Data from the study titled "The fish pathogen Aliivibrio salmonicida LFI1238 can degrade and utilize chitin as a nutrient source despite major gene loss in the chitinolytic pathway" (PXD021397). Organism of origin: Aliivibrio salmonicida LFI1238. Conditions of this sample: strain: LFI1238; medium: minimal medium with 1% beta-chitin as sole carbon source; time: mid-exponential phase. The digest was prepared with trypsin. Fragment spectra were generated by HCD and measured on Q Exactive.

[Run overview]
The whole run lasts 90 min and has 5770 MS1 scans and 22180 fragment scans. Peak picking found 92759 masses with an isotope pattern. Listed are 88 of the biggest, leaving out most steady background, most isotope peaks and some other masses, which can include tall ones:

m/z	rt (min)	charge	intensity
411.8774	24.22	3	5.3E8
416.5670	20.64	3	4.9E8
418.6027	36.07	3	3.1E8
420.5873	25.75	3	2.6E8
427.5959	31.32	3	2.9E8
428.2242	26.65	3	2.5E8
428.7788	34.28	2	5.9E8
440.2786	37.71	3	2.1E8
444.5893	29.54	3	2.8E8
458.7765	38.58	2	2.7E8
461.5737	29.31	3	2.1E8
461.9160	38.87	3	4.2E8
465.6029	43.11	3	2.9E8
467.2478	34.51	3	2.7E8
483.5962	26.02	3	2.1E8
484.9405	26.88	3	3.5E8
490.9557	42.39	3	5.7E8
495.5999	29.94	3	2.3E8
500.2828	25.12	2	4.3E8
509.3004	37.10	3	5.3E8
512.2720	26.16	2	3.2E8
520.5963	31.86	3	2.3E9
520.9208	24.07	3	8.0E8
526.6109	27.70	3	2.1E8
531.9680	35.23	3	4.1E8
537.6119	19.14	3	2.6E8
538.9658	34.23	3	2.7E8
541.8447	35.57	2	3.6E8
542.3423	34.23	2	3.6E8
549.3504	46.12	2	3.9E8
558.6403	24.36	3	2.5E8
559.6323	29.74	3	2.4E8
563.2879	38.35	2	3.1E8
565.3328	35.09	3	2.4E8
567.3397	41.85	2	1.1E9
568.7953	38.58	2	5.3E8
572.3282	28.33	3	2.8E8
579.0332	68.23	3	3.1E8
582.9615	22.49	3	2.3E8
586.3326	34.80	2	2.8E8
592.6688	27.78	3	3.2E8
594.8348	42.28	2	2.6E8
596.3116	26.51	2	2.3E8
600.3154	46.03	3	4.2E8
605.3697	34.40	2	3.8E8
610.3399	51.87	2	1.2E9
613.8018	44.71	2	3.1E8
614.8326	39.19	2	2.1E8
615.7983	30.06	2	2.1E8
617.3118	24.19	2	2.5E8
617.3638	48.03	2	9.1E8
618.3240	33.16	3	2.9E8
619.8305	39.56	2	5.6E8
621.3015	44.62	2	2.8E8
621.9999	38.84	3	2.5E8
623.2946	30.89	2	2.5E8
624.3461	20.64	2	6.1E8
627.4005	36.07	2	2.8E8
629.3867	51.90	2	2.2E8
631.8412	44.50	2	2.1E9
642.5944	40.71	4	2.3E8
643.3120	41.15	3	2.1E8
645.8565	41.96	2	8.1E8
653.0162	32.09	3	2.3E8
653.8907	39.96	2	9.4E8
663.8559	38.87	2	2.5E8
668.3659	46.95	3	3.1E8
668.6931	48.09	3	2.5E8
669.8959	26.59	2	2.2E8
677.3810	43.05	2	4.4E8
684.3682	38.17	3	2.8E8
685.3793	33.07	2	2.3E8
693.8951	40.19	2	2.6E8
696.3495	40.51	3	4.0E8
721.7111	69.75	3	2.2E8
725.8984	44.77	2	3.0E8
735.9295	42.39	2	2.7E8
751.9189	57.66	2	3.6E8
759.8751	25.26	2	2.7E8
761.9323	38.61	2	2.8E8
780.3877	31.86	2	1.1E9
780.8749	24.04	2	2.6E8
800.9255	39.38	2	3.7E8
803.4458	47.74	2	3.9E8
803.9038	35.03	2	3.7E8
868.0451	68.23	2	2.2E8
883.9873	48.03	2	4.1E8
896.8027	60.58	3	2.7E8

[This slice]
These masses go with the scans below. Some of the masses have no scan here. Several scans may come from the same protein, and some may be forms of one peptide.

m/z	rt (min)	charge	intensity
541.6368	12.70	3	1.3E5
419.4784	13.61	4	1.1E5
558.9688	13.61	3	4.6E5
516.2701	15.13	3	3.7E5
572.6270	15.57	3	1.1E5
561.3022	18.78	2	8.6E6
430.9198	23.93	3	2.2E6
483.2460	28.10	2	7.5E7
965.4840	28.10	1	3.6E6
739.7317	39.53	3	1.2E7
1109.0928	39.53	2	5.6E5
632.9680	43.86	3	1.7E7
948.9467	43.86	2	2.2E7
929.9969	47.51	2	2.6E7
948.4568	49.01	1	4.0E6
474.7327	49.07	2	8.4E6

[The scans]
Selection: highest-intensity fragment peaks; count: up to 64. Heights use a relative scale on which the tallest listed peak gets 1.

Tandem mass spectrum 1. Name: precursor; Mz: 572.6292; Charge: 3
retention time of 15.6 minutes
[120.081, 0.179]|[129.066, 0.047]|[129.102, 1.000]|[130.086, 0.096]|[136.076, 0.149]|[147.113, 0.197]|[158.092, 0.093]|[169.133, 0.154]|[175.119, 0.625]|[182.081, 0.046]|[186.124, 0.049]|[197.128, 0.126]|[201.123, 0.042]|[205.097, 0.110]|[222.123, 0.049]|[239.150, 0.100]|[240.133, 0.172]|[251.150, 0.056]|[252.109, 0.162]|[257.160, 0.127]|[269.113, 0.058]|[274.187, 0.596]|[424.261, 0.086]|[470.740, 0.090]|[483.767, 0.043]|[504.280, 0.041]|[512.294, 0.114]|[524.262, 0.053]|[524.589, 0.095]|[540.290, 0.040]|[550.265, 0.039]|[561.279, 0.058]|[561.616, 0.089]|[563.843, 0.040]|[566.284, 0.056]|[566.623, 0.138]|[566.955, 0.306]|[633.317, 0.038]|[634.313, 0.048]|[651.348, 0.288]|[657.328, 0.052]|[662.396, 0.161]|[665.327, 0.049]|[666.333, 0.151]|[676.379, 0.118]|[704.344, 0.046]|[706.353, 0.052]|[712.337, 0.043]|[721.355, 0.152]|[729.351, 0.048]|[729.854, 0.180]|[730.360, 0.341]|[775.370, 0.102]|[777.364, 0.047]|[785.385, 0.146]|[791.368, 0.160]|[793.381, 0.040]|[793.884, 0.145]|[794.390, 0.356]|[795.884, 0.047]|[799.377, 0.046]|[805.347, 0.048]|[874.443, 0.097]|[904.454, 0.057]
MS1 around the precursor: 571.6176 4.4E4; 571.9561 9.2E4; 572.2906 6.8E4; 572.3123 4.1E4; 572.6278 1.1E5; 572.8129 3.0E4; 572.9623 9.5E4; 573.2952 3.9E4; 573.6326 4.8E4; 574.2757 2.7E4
Fragment assignments:
y1 175.119
y2 274.187
y4 504.280
y5 651.348
y10++ 666.333
y11++ 730.360
y12++ 794.390
b2 257.160
b10++ 657.328
y1-NH3 158.092
y5-NH3 634.313
y11-H2O++ 721.355
y12-H2O++ 785.385
b2-H2O 239.150
b2-NH3 240.133
b2-H2O++ 120.081
b8-H2O++ 524.262
prec-H2O+++ 566.623
prec-NH3+++ 566.955
Plausible peptides:
1) KQQGHRQW(+15.99)FTEVR - medium

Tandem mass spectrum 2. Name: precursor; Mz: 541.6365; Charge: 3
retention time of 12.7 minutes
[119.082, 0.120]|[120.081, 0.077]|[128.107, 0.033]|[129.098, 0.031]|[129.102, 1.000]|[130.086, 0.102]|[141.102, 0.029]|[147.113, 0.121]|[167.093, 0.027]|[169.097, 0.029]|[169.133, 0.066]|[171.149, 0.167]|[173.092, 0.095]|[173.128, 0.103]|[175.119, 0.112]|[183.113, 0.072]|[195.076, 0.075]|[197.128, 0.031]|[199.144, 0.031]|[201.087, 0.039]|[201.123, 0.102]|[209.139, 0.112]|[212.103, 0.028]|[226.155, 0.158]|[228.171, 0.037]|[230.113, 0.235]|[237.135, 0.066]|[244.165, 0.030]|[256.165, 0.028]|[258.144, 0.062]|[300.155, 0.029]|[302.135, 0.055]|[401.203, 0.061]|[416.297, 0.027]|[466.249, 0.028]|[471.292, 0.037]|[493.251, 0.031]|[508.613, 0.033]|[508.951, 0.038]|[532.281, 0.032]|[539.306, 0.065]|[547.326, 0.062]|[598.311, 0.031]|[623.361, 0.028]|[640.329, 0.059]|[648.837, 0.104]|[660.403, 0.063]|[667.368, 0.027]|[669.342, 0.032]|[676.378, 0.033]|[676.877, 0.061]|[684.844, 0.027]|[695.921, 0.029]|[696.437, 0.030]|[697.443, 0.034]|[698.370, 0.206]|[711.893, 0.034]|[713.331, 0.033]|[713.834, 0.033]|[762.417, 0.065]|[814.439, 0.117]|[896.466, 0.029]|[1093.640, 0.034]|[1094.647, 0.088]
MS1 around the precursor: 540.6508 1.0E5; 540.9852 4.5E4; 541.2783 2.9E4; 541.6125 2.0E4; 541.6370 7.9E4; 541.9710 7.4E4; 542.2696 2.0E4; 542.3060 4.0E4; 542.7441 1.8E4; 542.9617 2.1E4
Fragment assignments:
y1 147.113
y12++ 676.378
y13++ 711.893
y14++ 762.417
y14+++ 508.613
b2 201.123
b4 401.203
y1-H2O 129.102
y1-NH3 130.086
y2-H2O 228.171
y4-H2O 471.292
y12-H2O++ 667.368
b2-H2O 183.113
a2 173.128
a3 244.165
y14+++ iso1 508.951
Plausible peptides:
1) VTAEVVQHGRGDKVK - fairly high

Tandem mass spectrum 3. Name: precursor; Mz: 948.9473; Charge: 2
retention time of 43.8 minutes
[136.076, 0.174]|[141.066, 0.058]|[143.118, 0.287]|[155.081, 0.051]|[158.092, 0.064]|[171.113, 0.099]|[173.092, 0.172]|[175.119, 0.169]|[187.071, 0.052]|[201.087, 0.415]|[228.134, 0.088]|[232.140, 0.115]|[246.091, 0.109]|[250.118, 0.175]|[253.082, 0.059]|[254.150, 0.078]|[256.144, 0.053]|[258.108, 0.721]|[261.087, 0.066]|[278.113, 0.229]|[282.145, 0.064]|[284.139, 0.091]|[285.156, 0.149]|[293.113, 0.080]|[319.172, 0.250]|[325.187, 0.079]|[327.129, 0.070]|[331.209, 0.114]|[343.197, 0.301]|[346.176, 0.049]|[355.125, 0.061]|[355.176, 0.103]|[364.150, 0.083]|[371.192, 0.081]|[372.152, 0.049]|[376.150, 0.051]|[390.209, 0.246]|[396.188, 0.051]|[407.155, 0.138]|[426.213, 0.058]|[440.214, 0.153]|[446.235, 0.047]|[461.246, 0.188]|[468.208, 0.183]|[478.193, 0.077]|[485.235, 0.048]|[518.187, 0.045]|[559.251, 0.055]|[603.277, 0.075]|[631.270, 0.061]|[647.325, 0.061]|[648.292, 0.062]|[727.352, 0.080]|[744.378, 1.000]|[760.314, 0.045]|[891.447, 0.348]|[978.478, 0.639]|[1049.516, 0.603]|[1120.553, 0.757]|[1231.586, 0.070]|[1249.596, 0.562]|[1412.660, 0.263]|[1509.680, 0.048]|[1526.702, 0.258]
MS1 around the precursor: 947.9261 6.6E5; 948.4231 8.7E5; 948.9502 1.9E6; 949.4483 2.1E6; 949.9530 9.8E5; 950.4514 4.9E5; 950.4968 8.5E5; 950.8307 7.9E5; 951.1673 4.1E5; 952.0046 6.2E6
Fragment assignments:
y1 175.119
y2 232.140
y3 319.172
y4 390.209
y5 461.246
y6 647.325
y7 744.378
y8 891.447
y9 978.478
y10 1049.516
y11 1120.553
y12 1249.596
y13 1412.660
y14 1526.702
b2 201.087
b3 258.108
b4 371.192
b5 485.235
b6 648.292
y1-NH3 158.092
y7-NH3 727.352
y12-H2O 1231.586
y14-NH3 1509.680
b5-NH3 468.208
b6-NH3 631.270
b7-NH3 760.314
a2 173.092
a4 343.197
int(GI-CO) 143.118
int(GI) 171.113
int(EG) 187.071
int(IN) 228.134
int(NY-CO) 250.118
int(PW-CO) 256.144
int(NY) 278.113
int(PW) 284.139
int(GIN) 285.156
int(YE) 293.113
int(PWA) 355.176
int(YEA) 364.150
int(NYE) 407.155
int(PWAA) 426.213
int(NYEA) 478.193
Y immonium 136.076
Plausible peptides:
1) AEGINYEAASFPWAASGR - high

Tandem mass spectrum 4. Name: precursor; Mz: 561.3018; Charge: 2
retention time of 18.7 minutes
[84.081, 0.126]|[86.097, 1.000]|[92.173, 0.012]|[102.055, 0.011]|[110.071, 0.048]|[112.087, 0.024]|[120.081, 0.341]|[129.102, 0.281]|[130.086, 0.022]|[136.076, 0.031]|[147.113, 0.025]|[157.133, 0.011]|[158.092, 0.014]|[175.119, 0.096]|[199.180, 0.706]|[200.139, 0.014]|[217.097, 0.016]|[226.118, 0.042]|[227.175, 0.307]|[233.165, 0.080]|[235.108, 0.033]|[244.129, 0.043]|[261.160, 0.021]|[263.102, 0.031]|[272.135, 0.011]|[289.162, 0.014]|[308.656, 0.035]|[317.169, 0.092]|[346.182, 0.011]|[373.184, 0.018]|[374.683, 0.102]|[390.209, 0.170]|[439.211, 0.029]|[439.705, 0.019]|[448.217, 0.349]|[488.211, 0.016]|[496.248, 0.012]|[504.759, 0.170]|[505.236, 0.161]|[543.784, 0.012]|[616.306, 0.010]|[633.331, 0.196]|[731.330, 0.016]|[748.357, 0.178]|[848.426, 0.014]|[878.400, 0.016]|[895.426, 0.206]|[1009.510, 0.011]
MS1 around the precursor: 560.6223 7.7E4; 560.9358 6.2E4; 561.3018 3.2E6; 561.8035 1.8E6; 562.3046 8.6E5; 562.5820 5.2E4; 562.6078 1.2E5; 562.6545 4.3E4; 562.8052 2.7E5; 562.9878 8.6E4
Fragment assignments:
y1 175.119
y2 289.162
y3 390.209
y4 505.236
y5 633.331
y5++ 317.169
y6 748.357
y6++ 374.683
y7 895.426
y7++ 448.217
y8++ 504.759
b2 227.175
y1-NH3 158.092
y2-NH3 272.135
y3-NH3 373.184
y4-NH3 488.211
y5-NH3 616.306
y5-NH3++ 308.656
y6-NH3 731.330
y7-NH3 878.400
y7-H2O++ 439.211
y7-NH3++ 439.705
y8-NH3++ 496.248
a2 199.180
int(LF-CO) 233.165
int(FD-CO) 235.108
int(DK) 244.129
int(LF) 261.160
int(FD) 263.102
K-NH3 immonium 84.081
L/I immonium 86.097
R-NH3 immonium 112.087
F immonium 120.081
Plausible peptides:
1) LLFDKDTNR - high

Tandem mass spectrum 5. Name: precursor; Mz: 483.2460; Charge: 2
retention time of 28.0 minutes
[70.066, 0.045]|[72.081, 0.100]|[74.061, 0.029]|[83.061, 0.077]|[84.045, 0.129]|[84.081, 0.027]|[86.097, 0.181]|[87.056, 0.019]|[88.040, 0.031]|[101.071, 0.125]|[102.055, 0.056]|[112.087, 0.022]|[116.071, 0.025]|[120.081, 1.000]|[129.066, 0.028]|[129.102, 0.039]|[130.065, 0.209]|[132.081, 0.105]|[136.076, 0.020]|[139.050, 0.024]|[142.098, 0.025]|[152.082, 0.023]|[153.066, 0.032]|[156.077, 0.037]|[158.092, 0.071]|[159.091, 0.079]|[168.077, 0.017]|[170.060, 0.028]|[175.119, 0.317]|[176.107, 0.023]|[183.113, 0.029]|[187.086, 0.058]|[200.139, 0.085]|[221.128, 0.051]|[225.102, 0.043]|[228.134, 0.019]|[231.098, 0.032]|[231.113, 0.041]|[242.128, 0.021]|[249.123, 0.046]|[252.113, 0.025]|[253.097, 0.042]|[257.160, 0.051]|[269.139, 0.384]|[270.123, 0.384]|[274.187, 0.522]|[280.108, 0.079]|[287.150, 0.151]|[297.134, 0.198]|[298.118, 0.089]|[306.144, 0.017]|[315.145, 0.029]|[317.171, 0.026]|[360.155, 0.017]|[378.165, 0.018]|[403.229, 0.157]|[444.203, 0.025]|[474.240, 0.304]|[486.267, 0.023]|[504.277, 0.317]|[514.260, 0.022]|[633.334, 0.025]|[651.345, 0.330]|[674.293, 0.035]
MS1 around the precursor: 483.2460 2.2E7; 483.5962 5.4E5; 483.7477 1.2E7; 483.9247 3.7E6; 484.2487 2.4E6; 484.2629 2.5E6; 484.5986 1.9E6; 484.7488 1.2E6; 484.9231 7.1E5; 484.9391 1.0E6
Fragment assignments:
y1 175.119
y2 274.187
y3 403.229
y4 504.277
y5 651.345
b2 315.145
y1-NH3 158.092
y2-NH3 257.160
y4-H2O 486.267
y5-H2O 633.334
y5-H2O++ 317.171
b2-H2O 297.134
b2-NH3 298.118
b3-H2O 444.203
b5-H2O 674.293
a1 101.071
a2 287.150
prec-H2O++ 474.240
int(FT-CO) 221.128
int(TE) 231.098
int(FT-H2O) 231.113
int(FT) 249.123
int(FTE-H2O) 360.155
int(FTE) 378.165
V immonium 72.081
T immonium 74.061
E-H2O immonium 84.045
E immonium 102.055
R-NH3 immonium 112.087
F immonium 120.081
W immonium 159.091
Plausible peptides:
1) QWFTEVR - high

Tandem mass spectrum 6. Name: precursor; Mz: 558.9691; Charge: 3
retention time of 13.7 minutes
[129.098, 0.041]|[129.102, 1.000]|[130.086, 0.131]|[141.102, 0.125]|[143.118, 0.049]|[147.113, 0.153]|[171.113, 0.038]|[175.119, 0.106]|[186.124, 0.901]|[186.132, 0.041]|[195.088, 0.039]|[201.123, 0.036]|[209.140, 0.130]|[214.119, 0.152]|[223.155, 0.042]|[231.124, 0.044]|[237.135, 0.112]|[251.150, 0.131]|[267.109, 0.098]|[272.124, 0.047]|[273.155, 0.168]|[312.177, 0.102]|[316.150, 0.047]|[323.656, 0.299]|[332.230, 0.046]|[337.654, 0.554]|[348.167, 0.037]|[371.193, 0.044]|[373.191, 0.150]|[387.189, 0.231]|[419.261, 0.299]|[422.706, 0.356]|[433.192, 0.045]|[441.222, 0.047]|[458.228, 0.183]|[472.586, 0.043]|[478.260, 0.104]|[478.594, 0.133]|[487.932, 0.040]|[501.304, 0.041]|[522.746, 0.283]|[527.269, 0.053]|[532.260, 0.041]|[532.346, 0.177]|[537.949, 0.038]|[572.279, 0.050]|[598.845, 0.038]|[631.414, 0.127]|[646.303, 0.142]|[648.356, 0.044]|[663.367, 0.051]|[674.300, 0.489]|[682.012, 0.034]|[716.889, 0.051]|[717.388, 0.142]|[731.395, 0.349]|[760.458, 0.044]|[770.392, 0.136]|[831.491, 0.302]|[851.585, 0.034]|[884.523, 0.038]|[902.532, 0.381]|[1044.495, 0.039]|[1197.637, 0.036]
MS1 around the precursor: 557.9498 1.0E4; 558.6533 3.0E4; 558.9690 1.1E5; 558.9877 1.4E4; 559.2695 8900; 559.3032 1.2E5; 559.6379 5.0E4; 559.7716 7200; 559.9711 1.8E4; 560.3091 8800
Fragment assignments:
y1 147.113
y3 332.230
y4 419.261
y5 532.346
y6 631.414
y7 760.458
y8 831.491
y9 902.532
y10++ 501.304
y14++ 731.395
y14+++ 487.932
b2 214.119
b6 674.300
b6++ 337.654
b7++ 387.189
b8++ 422.706
b9++ 458.228
b10 1044.495
b10++ 522.746
b11++ 572.279
y1-H2O 129.102
y1-NH3 130.086
y9-H2O 884.523
a2 186.124
a6 646.303
int(VA-CO) 143.118
int(VA) 171.113
int(GH) 195.088
int(IS) 201.123
int(VH-CO) 209.140
int(VH) 237.135
int(HE) 267.109
int(AAE) 272.124
int(SGK) 273.155
int(VAAE) 371.193
Plausible peptides:
1) (+57.02)-GVHEGHVAAEVISGKK - medium

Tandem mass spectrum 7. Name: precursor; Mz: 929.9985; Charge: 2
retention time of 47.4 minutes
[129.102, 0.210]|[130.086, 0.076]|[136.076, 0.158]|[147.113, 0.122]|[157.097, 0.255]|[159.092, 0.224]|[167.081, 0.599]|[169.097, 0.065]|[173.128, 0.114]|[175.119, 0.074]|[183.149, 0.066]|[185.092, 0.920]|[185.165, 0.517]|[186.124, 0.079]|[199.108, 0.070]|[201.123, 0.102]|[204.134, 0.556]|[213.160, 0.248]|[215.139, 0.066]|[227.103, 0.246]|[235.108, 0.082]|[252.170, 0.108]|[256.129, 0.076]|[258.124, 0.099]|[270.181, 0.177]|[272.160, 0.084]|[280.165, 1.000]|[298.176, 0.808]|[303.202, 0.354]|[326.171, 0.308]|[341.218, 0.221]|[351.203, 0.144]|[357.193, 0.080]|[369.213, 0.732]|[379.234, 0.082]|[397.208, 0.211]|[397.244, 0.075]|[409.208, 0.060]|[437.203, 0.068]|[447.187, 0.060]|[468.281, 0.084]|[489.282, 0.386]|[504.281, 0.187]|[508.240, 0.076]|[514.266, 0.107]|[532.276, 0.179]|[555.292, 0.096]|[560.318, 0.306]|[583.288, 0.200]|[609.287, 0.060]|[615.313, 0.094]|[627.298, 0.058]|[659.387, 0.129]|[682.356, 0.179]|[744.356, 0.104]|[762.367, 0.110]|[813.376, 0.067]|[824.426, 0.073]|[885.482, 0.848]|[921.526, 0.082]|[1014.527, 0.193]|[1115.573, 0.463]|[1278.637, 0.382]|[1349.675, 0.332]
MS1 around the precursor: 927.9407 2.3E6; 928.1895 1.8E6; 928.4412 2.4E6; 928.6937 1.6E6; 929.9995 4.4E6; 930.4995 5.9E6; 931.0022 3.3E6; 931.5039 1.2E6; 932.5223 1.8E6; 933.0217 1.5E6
Fragment assignments:
y1 147.113
y2 204.134
y3 303.202
y4 489.282
y5 560.318
y6 659.387
y8 885.482
y9 1014.527
y10 1115.573
y11 1278.637
y12 1349.675
b2 213.160
b4 397.244
y1-H2O 129.102
y1-NH3 130.086
y2-H2O 186.124
b4-H2O 379.234
a2 185.165
int(SIA) 272.160
int(IPS-H2O) 280.165
int(IPS) 298.176
int(PEV) 326.171
int(VAW) 357.193
int(PSIA) 369.213
int(PEVA) 397.208
int(PSIAY) 532.276
int(PEVAW) 583.288
int(PEVAWV) 682.356
Y immonium 136.076
W immonium 159.092
Plausible peptides:
1) VIPSIAYTEPEVAWVGK - high

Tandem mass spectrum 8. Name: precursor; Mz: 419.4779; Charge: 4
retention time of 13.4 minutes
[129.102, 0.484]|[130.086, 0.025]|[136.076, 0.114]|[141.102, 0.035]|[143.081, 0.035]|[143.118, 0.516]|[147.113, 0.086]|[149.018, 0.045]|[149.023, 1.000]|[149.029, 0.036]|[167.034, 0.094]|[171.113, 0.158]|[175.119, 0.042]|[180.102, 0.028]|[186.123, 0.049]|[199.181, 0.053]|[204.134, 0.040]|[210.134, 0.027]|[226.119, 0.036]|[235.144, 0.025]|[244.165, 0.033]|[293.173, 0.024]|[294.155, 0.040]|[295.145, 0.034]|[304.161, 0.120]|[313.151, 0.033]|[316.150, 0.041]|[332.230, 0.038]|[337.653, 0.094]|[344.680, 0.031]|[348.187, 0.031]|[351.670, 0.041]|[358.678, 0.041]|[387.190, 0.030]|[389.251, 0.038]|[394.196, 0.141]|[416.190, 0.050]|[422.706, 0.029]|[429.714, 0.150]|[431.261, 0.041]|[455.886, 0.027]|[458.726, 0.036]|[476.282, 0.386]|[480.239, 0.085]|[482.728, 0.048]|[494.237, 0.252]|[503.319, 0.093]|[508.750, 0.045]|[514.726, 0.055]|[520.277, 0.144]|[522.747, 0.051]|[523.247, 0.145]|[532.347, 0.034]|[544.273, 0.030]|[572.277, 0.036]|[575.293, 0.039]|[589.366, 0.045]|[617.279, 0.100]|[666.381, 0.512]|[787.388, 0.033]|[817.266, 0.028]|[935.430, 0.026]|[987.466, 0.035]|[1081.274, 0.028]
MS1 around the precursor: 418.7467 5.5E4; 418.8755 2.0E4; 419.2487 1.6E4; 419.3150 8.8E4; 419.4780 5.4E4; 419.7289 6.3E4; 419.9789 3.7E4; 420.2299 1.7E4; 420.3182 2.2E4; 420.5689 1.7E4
Fragment assignments:
y1 147.113
y2 332.230
y3 389.251
y4 476.282
y5 589.366
b3 294.155
b6 617.279
b7++ 358.678
b8 787.388
b8++ 394.196
b9++ 429.714
b10 987.466
b10++ 494.237
y1-NH3 130.086
a2 129.102
Plausible peptides:
1) GVHEGHVAAEVISGK(+57.02)K - medium

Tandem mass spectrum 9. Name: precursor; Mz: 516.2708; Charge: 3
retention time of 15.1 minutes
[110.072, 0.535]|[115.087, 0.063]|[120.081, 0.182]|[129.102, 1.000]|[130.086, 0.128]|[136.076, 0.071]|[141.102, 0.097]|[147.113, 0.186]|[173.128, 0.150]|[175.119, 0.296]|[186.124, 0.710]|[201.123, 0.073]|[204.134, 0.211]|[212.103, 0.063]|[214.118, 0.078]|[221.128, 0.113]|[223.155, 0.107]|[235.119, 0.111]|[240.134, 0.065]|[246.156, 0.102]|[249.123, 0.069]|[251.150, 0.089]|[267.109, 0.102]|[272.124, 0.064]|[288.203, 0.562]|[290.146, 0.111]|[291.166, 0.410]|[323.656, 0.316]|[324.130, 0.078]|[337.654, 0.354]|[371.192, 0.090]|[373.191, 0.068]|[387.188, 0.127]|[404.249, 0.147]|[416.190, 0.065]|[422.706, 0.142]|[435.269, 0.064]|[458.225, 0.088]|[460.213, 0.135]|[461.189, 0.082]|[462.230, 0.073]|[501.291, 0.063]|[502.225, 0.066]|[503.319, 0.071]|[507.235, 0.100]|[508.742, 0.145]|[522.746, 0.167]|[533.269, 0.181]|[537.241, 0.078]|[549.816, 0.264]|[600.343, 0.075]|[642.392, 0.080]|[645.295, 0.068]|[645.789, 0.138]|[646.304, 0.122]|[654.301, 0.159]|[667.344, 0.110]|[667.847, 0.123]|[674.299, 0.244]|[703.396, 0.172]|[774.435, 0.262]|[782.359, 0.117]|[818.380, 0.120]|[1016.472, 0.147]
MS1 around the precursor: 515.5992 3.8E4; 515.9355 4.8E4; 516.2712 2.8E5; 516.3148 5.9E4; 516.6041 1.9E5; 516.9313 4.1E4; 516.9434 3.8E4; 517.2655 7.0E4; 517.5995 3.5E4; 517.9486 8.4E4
Fragment assignments:
y1 147.113
y2 204.134
y3 291.166
y4 404.249
y5 503.319
y7 703.396
y8 774.435
y13++ 667.344
b2 214.118
b5 537.241
b6 674.299
b6++ 337.654
b7++ 387.188
b8++ 422.706
b9++ 458.225
b10++ 522.746
y1-H2O 129.102
y1-NH3 130.086
a2 186.124
a6 646.304
int(AAE) 272.124
int(HEG) 324.130
int(VAAE) 371.192
int(HEGH) 461.189
H immonium 110.072
y13++ iso1 667.847
Plausible peptides:
1) (+57.02)-GVHEGHVAAEVISGK - medium

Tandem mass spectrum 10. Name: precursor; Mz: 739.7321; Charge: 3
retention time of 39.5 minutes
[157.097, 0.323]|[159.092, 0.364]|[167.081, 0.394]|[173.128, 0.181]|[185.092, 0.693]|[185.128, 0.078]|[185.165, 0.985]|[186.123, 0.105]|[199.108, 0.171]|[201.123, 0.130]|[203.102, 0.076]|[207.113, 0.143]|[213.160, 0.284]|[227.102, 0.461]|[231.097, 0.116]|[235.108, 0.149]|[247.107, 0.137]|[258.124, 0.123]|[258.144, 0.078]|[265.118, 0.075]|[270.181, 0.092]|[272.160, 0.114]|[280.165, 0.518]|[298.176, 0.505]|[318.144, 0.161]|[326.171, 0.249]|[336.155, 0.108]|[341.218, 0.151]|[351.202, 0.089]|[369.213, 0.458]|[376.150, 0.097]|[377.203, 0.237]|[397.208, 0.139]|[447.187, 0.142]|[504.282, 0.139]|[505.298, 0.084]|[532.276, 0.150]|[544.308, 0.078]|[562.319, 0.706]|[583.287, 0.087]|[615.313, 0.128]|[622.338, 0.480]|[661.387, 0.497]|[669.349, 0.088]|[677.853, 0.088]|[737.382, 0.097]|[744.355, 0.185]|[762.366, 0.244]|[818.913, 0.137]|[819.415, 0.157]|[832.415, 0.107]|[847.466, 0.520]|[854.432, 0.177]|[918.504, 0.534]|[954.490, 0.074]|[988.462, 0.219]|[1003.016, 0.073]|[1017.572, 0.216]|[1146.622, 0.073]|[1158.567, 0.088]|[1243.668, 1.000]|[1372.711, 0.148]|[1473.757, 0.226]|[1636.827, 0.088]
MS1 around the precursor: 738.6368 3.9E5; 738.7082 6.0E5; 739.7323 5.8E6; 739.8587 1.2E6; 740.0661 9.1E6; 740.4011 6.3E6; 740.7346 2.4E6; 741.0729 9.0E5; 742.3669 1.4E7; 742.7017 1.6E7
Against scan 7, the neutral mass is about 358.19 Da heavier. Recurring here: scan 7's b2. Moved by the same mass: scan 7's y1 to 505.298 (y4 here), y2 to 562.319 (y5 here), y3 to 661.387 (y6 here), y4 to 847.466 (y7 here), y5 to 918.504 (y8 here).
Fragment assignments:
y3 377.203
y4 505.298
y5 562.319
y6 661.387
y7 847.466
y8 918.504
y9 1017.572
y10 1146.622
y11 1243.668
y11++ 622.338
y12 1372.711
y13 1473.757
y13++ 737.382
y14 1636.827
y14++ 818.913
y15++ 854.432
y17++ 954.490
y18++ 1003.016
b2 213.160
y2-H2O 258.144
y5-H2O 544.308
y12-H2O++ 677.853
a2 185.165
int(VG) 157.097
int(PS-H2O) 167.081
int(SI-CO) 173.128
int(PS) 185.092
int(IA) 185.128
int(GK) 186.123
int(EP-CO) 199.108
int(SI) 201.123
int(TE-CO) 203.102
int(AY-CO) 207.113
int(EP) 227.102
int(TE) 231.097
int(AY) 235.108
int(YT-H2O) 247.107
int(AW) 258.124
int(YT) 265.118
int(SIA) 272.160
int(IPS-H2O) 280.165
int(IPS) 298.176
int(AYT-H2O) 318.144
int(PEV) 326.171
int(AYT) 336.155
int(PSIA) 369.213
int(PEVA) 397.208
int(PSIAY) 532.276
int(PEVAW) 583.287
W immonium 159.092
y14++ iso1 819.415
Plausible peptides:
1) VIPSIAYTEPEVAWVGKTEK - high

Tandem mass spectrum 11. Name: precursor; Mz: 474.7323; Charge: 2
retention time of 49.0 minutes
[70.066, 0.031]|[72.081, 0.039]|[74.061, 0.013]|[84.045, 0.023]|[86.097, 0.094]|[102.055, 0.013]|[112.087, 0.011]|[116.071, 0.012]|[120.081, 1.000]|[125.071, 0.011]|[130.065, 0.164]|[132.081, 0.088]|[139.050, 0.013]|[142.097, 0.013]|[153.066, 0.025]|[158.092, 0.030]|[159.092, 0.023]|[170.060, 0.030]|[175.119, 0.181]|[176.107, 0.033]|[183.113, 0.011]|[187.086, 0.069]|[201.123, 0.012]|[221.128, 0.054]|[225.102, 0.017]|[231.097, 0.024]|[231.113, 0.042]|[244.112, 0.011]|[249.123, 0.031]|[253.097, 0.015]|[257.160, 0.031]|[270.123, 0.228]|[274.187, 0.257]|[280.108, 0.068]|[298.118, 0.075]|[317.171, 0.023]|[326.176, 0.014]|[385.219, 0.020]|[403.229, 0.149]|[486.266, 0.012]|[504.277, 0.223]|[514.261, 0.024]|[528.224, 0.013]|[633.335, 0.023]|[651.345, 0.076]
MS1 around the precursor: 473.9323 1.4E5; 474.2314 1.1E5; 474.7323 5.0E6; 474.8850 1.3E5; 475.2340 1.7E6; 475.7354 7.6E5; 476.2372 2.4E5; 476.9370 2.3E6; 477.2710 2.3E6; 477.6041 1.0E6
Compared with scan 5, this peptide measures about 17.03 Da lighter. Shared peaks include that scan's y1, y2, y3, y4 and y5. Shifted by that mass: that scan's b2 to 298.118.
Fragment assignments:
y1 175.119
y2 274.187
y3 403.229
y4 504.277
y5 651.345
y5++ 326.176
b2 298.118
y1-NH3 158.092
y2-NH3 257.160
y3-H2O 385.219
y4-H2O 486.266
y5-H2O 633.335
y5-H2O++ 317.171
b2-H2O 280.108
b4-H2O 528.224
a1 84.045
a2 270.123
int(FT-CO) 221.128
int(TE) 231.097
int(FT-H2O) 231.113
int(FT) 249.123
V immonium 72.081
T immonium 74.061
E immonium 102.055
R-NH3 immonium 112.087
F immonium 120.081
W immonium 159.092
Plausible peptides:
1) (-17.03)-QWFTEVR - high

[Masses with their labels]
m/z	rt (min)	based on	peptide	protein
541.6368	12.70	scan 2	VTAEVVQHGRGDKVK	rplU
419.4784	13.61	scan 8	GVHEGHVAAEVISGK(+57.02)K (uncertain)	lpdA, if the peptide is right
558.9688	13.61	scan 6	(+57.02)-GVHEGHVAAEVISGKK (uncertain)	lpdA, if the peptide is right
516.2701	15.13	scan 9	(+57.02)-GVHEGHVAAEVISGK (uncertain)	lpdA, if the peptide is right
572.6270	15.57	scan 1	KQQGHRQW(+15.99)FTEVR (uncertain)	rplU, if the peptide is right
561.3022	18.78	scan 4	LLFDKDTNR	lpdA
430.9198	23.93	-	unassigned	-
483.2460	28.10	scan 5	QWFTEVR	rplU
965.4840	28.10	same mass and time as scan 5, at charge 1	QWFTEVR	rplU
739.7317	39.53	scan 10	VIPSIAYTEPEVAWVGKTEK	lpdA
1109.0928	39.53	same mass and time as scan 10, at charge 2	VIPSIAYTEPEVAWVGKTEK	lpdA
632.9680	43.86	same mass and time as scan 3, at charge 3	AEGINYEAASFPWAASGR	lpdA
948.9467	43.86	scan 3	AEGINYEAASFPWAASGR	lpdA
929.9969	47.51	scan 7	VIPSIAYTEPEVAWVGK	lpdA
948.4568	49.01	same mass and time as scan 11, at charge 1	(-17.03)-QWFTEVR	rplU
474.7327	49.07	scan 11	(-17.03)-QWFTEVR	rplU

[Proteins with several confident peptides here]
- Scans 2, 5 and 11: 2 peptides of Large ribosomal subunit protein bL21 (rplU, B6EL41). These scans cover residues 59-73 and 91-97 of its 103 residues. Scan 1 may belong here too.
- Scans 3, 4, 7 and 10: 4 peptides of Dihydrolipoyl dehydrogenase (lpdA, B6ELF5). These scans cover residues 346-365, 369-386 and 399-407 of its 475 residues. Scans 6, 8 and 9 may belong here too.